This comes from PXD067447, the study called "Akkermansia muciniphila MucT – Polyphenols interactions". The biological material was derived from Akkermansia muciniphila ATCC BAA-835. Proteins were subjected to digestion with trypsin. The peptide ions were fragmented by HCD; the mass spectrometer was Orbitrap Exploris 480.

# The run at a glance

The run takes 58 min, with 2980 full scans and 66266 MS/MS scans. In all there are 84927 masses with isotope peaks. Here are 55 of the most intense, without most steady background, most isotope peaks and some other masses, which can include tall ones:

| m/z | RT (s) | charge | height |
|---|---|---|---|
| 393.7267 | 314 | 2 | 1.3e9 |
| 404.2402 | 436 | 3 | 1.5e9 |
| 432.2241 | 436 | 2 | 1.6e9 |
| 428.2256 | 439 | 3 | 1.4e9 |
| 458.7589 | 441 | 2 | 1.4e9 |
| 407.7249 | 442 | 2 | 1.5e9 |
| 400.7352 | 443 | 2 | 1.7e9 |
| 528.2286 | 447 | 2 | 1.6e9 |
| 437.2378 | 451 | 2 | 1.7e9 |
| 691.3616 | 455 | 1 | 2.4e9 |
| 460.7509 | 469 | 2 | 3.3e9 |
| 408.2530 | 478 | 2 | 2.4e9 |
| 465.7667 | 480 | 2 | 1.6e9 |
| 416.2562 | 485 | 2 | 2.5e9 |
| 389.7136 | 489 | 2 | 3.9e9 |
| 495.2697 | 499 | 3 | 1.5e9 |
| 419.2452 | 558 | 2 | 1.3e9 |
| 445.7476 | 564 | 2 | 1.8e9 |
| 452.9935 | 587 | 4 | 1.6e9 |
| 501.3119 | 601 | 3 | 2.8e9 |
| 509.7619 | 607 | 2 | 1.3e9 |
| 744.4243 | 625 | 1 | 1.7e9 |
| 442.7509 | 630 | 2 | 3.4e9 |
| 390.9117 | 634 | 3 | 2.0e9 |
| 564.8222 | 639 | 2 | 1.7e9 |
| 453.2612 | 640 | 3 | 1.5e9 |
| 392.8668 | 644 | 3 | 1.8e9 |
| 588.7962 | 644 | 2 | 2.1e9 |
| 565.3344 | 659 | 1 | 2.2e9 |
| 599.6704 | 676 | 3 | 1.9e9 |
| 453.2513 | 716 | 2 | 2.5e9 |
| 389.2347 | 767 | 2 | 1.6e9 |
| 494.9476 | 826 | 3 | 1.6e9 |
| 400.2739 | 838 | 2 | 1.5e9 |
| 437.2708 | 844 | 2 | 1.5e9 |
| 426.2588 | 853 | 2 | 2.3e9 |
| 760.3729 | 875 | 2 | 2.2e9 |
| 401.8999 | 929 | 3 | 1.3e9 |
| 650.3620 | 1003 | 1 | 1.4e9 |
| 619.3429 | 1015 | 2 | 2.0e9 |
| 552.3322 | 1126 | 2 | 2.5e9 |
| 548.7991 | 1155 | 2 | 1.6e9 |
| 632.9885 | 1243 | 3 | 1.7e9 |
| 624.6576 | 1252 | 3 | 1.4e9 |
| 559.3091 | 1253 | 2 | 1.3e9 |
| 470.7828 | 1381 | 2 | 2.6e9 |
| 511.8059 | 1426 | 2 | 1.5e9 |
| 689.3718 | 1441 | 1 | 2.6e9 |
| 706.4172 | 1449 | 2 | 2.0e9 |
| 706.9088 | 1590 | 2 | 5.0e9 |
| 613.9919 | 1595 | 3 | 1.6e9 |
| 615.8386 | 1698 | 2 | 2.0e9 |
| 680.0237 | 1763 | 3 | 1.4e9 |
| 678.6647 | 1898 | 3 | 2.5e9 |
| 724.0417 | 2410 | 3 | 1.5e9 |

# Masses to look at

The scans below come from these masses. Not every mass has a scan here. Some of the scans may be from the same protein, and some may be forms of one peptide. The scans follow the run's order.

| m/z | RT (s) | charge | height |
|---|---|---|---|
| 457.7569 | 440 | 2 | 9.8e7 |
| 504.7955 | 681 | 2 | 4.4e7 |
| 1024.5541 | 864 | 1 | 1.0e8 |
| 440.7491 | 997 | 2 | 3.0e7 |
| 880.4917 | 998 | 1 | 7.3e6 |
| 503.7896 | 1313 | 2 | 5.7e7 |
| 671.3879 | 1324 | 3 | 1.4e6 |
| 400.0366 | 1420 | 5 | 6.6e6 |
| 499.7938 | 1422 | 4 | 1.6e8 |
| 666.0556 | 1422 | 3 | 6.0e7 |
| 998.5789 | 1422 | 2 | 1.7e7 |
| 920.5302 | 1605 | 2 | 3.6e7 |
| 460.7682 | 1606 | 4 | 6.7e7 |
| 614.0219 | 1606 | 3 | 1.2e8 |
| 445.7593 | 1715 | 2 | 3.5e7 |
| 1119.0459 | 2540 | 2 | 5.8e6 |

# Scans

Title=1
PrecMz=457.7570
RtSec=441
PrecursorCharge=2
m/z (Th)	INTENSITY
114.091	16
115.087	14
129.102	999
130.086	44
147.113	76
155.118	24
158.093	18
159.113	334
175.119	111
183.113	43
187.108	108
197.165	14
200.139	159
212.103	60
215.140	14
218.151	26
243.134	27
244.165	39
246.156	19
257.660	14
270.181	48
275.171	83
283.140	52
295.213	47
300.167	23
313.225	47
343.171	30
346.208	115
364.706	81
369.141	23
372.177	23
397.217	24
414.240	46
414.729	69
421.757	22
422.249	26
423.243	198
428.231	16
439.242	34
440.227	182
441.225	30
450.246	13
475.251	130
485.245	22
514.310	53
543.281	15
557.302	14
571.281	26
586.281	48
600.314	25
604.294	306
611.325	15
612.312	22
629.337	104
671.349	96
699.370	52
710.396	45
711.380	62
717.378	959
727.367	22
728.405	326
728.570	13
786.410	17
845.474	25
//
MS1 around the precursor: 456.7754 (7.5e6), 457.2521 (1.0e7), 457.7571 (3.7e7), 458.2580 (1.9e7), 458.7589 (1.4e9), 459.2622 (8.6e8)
Fragment matches: y1-18 129.102; y1-17 130.086; y1 147.113; a2 159.113; b2 187.108; y2 244.165; y4^2+ 257.660; y6^2+ 364.706; y7^2+ 414.240; int VDRN 485.245; y4 514.310; b5 557.302; y5-18 611.325; y5-17 612.312; y5 629.337; b6 671.349; y6-18 710.396; y6-17 711.380; y6 728.405
Candidates, best first:
  SVVDRNPK (confident)
Protein: Serine/threonine protein kinase (Amuc_1994, B2UP34)

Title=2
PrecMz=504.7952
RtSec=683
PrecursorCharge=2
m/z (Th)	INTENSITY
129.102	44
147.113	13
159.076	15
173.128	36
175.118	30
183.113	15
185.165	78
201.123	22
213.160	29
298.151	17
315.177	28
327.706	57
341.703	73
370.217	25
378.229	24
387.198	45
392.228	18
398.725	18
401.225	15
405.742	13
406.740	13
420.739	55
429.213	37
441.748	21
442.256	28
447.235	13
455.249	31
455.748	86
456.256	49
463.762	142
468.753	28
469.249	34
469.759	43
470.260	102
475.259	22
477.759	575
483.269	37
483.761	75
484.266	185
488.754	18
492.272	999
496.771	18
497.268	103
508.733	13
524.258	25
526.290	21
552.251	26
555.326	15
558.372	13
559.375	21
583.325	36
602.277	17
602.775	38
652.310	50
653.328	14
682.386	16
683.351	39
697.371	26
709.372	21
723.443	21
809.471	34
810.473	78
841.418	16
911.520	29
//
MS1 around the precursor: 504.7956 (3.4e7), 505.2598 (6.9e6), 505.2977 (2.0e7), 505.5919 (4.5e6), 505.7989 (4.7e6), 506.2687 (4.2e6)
Fragment matches: y1-18 129.102; y1 147.113; a2 173.128; b2-18 183.113; b2 201.123; y5 558.372
Candidates, best first:
  VTSYAALRK (fairly confident)
Protein: Serine/threonine protein kinase (Amuc_1994, B2UP34)

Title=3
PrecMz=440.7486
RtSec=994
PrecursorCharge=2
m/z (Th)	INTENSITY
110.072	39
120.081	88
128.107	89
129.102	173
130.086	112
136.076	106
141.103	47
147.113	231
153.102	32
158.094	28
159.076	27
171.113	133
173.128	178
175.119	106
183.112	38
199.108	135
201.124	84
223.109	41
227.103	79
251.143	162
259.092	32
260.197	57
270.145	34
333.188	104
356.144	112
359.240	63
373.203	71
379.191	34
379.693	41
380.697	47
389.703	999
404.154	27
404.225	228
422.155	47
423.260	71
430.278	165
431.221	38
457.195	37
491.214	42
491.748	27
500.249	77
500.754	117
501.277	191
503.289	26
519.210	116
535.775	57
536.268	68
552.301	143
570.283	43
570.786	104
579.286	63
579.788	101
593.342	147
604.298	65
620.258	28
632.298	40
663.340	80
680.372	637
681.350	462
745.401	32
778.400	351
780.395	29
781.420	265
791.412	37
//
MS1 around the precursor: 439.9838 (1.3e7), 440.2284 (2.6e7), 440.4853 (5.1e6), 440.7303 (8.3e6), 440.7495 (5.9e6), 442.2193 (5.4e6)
Fragment matches: immonium Y 136.076; y1-17 158.094; a2 173.128; y1 175.119; b2-18 183.112; b2 201.124; b3-18 270.145; y3 359.240; y4 430.278; y5 593.342; y6 680.372; y7 781.420
Candidates, best first:
  VTSYAALR (confident)
Protein: Serine/threonine protein kinase (Amuc_1994, B2UP34)
Likely interfering peptide: TPEEYLK, charge 2, m/z 440.23; its peaks: y1 147.113; b2 199.108; y2 260.197; y3 423.260; b4 457.195; y4 552.301; b5 620.258; y5 681.350; y6 778.400

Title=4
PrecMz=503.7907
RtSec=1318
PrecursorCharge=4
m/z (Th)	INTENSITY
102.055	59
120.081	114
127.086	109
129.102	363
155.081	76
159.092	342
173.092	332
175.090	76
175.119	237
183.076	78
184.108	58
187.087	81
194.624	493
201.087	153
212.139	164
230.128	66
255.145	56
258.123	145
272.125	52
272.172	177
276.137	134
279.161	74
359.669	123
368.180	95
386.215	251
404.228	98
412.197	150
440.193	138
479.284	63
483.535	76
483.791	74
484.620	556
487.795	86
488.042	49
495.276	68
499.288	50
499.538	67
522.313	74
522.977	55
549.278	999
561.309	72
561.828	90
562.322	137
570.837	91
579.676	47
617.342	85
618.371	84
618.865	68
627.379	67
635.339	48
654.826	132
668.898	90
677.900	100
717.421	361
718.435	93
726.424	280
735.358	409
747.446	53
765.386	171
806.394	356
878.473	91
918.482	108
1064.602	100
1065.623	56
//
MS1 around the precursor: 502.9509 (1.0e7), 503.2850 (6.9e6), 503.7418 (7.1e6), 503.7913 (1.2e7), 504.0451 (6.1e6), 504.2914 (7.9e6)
Fragment matches: y1 175.119; y3^2+ 194.624; b2-64 212.139; b2-18 258.123; b2 276.137; y13^3+ 484.620; precursor-64^4+ 487.795; precursor-64^4+ M+1 488.042; precursor-18^4+ 499.288; precursor-17^4+ 499.538; y14^3+ 522.313; b5 561.309; y10-18^2+ 561.828; y10-17^2+ 562.322; y10^2+ 570.837; y16^3+ 579.676; y11-18^2+ 618.371; y11-17^2+ 618.865; y11^2+ 627.379; y12-18^2+ 668.898; y12^2+ 677.900; y13-18^2+ 717.421; y13^2+ 726.424; y9-18 1065.623
Candidates, best first:
  M(ox)KTALPTIGIRPTIDGRR (fairly confident)
Protein: L-fucose isomerase (fucI, B2UN39)
Likely interfering peptide: EAAWYNPR, charge 2, m/z 503.74; its peaks: b2 201.087; b3 272.125; y2 272.172; y3 386.215; y4 549.278; y5 735.358; y6 806.394

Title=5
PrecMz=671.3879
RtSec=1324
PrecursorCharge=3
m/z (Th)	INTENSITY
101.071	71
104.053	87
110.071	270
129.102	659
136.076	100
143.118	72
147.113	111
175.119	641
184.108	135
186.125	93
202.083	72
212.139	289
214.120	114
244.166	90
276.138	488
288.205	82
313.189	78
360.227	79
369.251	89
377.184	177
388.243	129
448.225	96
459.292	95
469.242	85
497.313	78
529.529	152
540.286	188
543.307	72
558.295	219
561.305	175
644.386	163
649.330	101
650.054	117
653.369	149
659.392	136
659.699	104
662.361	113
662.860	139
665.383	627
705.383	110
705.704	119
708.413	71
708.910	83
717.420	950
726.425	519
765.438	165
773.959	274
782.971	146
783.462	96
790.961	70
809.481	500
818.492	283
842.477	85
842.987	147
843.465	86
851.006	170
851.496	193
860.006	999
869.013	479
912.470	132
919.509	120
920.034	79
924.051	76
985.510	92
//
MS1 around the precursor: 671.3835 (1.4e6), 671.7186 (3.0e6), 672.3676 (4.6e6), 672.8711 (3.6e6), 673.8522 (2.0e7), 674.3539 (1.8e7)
Same neutral mass as scan 4, at another charge and at about the same time. Shared peaks include that scan's b2, b5, y1 and y13^2+.
Fragment matches: immonium M 104.053; y1 175.119; b2-64 212.139; b2 276.138; b3-64 313.189; b3 377.184; y3 388.243; b4 448.225; b5 561.305; precursor-64^3+ 650.054; precursor-18^3+ 665.383; y13-18^2+ 717.420; y13^2+ 726.425; y14-18^2+ 773.959; y14^2+ 782.971; y15-18^2+ 809.481; y15^2+ 818.492; y16-18^2+ 860.006; y16^2+ 869.013; b9-17 912.470; b17^2+ 919.509; y17-18^2+ 924.051
Candidates, best first:
  M(ox)KTALPTIGIRPTIDGRR (fairly confident)
Protein: L-fucose isomerase (fucI, B2UN39)

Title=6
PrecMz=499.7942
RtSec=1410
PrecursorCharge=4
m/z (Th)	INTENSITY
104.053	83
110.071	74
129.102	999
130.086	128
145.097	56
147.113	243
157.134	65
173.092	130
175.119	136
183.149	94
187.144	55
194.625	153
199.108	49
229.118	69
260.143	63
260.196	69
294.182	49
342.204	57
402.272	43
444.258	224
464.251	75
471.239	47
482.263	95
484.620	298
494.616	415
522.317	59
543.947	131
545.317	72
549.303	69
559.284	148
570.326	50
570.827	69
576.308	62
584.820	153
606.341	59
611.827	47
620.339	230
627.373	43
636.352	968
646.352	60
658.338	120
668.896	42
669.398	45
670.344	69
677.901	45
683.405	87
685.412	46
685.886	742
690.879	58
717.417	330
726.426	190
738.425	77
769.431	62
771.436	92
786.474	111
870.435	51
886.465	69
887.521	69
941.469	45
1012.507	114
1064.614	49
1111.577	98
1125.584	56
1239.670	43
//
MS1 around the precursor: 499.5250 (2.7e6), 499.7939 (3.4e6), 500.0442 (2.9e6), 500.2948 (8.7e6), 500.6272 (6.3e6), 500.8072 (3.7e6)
Compared with scan 4, the neutral mass is about 15.99 Da lighter. The peaks in common include scan 4's y1, y3^2+, y10^2+, y11^2+, y12^2+, y13^2+, y13^3+ and y14^3+. Moved by the same mass: scan 4's b5 to 545.317.
Fragment matches: immonium M 104.053; y3^3+ 130.086; y1 175.119; y3^2+ 194.625; b2 260.143; y13^3+ 484.620; y14^3+ 522.317; b5 545.317; y10^2+ 570.827; y11^2+ 627.373; y12-18^2+ 668.896; y12-18^2+ M+1 669.398; y12^2+ 677.901; y13-18^2+ 717.417; y13^2+ 726.426
Candidates, best first:
  MKTALPTIGIRPTIDGRR (fairly confident)
Protein: L-fucose isomerase (fucI, B2UN39)

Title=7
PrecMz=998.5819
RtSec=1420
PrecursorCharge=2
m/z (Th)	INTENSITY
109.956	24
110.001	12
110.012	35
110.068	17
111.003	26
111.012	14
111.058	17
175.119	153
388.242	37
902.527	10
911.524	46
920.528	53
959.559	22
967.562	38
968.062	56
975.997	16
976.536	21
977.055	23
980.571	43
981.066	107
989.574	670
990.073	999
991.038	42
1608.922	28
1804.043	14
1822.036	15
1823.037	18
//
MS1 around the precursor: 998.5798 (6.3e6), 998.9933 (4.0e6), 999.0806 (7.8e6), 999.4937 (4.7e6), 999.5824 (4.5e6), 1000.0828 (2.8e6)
Against scan 5, the neutral mass is about 15.99 Da lighter. The peaks in common include scan 5's y1 and y3. Shifted by that mass, divided by the ion's charge: that scan's b17^2+ to 911.524.
Fragment matches: y1 175.119; y3 388.242; b17^2+ 911.524; precursor-18^2+ 989.574; precursor-17^2+ 990.073; b15 1608.922; b17 1822.036; b17 M+1 1823.037
Candidates, best first:
  MKTALPTIGIRPTIDGRR (tentative)
Protein: L-fucose isomerase (fucI, B2UN39), if the peptide is right

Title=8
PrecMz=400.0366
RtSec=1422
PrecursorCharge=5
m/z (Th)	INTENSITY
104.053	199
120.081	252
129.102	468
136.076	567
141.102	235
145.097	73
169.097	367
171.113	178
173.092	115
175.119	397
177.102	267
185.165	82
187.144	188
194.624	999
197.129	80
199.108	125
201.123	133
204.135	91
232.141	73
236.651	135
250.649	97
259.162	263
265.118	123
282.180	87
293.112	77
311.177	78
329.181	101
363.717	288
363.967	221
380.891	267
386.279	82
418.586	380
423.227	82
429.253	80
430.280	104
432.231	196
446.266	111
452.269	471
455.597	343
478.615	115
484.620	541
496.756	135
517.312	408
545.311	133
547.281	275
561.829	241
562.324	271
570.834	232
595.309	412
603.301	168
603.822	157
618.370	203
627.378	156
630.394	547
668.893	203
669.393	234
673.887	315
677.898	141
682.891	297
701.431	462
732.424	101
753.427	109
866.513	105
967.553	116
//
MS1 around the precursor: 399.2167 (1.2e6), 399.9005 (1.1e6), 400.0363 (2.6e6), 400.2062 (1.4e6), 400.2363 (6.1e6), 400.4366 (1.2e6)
Same neutral mass as scan 6, at another charge and at about the same time. The peaks in common include that scan's b5, y1, y3^2+, y10^2+, y11^2+, y12^2+ and y13^3+.
Fragment matches: immonium M 104.053; y1 175.119; y3^2+ 194.624; int ALP 282.180; y10^3+ 380.891; y11^3+ 418.586; b4 432.231; y12^3+ 452.269; y13^3+ 484.620; b5 545.311; y10-18^2+ 561.829; y10-17^2+ 562.324; y10^2+ 570.834; y11-18^2+ 618.370; y11^2+ 627.378; y12-18^2+ 668.893; y12-17^2+ 669.393; y12^2+ 677.898
Candidates, best first:
  MKTALPTIGIRPTIDGRR (fairly confident)
Protein: L-fucose isomerase (fucI, B2UN39)

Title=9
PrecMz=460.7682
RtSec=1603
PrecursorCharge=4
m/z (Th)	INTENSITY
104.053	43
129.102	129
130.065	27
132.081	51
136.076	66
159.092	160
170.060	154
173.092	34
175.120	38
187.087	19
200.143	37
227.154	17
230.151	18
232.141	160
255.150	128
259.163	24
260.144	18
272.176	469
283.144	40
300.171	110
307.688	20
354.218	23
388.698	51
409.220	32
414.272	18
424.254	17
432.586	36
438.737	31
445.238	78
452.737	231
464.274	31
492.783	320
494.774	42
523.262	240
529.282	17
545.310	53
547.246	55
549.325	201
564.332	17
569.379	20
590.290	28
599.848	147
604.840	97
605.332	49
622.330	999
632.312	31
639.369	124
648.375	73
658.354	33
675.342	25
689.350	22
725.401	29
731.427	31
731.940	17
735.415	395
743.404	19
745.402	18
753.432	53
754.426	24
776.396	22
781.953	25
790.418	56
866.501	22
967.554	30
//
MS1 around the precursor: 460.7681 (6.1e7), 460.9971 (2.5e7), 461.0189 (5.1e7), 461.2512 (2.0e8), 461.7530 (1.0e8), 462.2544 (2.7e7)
Compared with scan 8, this peptide measures about 156.10 Da lighter. Shared peaks include scan 8's b5 and y1. Shifted by that mass, divided by the ion's charge: scan 8's y10^2+ to 492.783 (y9^2+ here), y11^2+ to 549.325 (y10^2+ here), y12^2+ to 599.848 (y11^2+ here), y13^3+ to 432.586 (y12^3+ here).
Fragment matches: immonium M 104.053; y1 175.120; y2 232.141; b2 260.144; int KTAL 414.272; y12^3+ 432.586; y8^2+ 464.274; y9^2+ 492.783; b5 545.310; y10^2+ 549.325; y11^2+ 599.848; y12-18^2+ 639.369; y12^2+ 648.375; y6 658.354; b7-18 725.401; y14-18^2+ 731.427; b7 743.404; y15-18^2+ 781.953
Candidates, best first:
  MKTALPTIGIRPTIDGR (confident)
Protein: L-fucose isomerase (fucI, B2UN39)
Likely interfering peptide: WIVNYAR, charge 2, m/z 461.25; its peaks: b2 300.171; y3 409.220; y4 523.262; y5 622.330; y6 735.415

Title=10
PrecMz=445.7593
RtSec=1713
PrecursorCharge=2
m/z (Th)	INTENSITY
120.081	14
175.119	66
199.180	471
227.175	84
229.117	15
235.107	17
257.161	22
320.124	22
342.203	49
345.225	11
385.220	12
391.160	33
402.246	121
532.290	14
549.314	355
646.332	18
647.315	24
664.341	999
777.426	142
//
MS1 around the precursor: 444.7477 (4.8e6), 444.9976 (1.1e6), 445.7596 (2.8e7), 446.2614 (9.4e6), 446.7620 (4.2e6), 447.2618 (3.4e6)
Fragment matches: immonium F 120.081; y1 175.119; a2 199.180; b2 227.175; int ID 229.117; y2-17 257.161; int DFG 320.124; b3 342.203; y3 345.225; y4-17 385.220; int DFGA 391.160; y4 402.246; y5-17 532.290; y5 549.314; y6-18 646.332; y6-17 647.315; y6 664.341; y7 777.426
Candidates, best first:
  LIDFGAVR (confident)
Protein: Serine/threonine protein kinase (Amuc_1994, B2UP34)

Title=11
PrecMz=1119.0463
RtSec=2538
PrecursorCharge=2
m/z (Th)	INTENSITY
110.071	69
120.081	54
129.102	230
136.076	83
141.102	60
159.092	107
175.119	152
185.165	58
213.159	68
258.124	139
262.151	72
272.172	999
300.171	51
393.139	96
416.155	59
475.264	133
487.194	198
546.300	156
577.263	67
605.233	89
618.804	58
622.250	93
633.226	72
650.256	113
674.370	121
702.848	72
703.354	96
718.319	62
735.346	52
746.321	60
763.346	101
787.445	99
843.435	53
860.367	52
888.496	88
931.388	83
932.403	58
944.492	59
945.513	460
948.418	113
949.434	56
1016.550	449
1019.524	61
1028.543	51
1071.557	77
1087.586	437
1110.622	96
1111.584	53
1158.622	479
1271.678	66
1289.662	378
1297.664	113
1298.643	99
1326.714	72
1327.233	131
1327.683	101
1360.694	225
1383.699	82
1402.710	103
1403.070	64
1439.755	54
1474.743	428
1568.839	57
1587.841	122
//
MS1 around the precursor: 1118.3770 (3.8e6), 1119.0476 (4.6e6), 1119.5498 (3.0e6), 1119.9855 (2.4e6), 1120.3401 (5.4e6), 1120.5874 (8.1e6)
Fragment matches: immonium Y 136.076; immonium W 159.092; y1 175.119; b2 258.124; y2 262.151; int NDY 393.139; int WND 416.155; y5 475.264; b4 487.194; y6 546.300; b5-17 633.226; b5 650.256; a6 735.346; b6-17 746.321; b6 763.346; y8 787.445; b7-17 860.367; y9 888.496; b8-17 931.388; y10 945.513; b8 948.418; y11 1016.550; y12 1087.586; y13 1158.622; y14 1289.662; y15 1360.694; y16 1474.743; y17 1587.841
Candidates, best first:
  AWNDYINAMAAAGTLQAGGVSR (confident)
Protein: Serine/threonine protein kinase (Amuc_1994, B2UP34)

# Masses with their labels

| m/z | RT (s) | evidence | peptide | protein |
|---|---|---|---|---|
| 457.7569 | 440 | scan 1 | SVVDRNPK | Serine/threonine protein kinase (B2UP34) |
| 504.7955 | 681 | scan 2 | VTSYAALRK | Serine/threonine protein kinase (B2UP34) |
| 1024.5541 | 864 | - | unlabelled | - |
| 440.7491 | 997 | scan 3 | VTSYAALR | Serine/threonine protein kinase (B2UP34) |
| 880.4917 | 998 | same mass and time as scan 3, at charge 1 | VTSYAALR | Serine/threonine protein kinase (B2UP34) |
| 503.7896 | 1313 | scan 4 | M(ox)KTALPTIGIRPTIDGRR | fucI |
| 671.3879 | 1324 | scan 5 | M(ox)KTALPTIGIRPTIDGRR | fucI |
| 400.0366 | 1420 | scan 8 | MKTALPTIGIRPTIDGRR | fucI |
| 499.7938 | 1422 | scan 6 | MKTALPTIGIRPTIDGRR | fucI |
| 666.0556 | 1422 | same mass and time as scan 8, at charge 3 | MKTALPTIGIRPTIDGRR | fucI |
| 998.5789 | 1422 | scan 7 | MKTALPTIGIRPTIDGRR (uncertain) | fucI, if the peptide is right |
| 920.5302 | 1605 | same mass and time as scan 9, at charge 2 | MKTALPTIGIRPTIDGR | fucI |
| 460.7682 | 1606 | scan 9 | MKTALPTIGIRPTIDGR | fucI |
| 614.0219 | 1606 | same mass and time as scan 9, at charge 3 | MKTALPTIGIRPTIDGR | fucI |
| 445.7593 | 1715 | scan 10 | LIDFGAVR | Serine/threonine protein kinase (B2UP34) |
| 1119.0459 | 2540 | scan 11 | AWNDYINAMAAAGTLQAGGVSR | Serine/threonine protein kinase (B2UP34) |

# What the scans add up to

- Scans 1, 2, 3, 10 and 11: 5 peptides of Serine/threonine protein kinase (Amuc_1994, B2UP34). These scans cover residues 182-189, 247-263 and 290-311 of its 349 residues.
- Scans 4, 5, 6, 8 and 9: 2 peptides of L-fucose isomerase (fucI, B2UN39). These scans cover residues 1-18 of its 592 residues. Scan 7 may belong here too.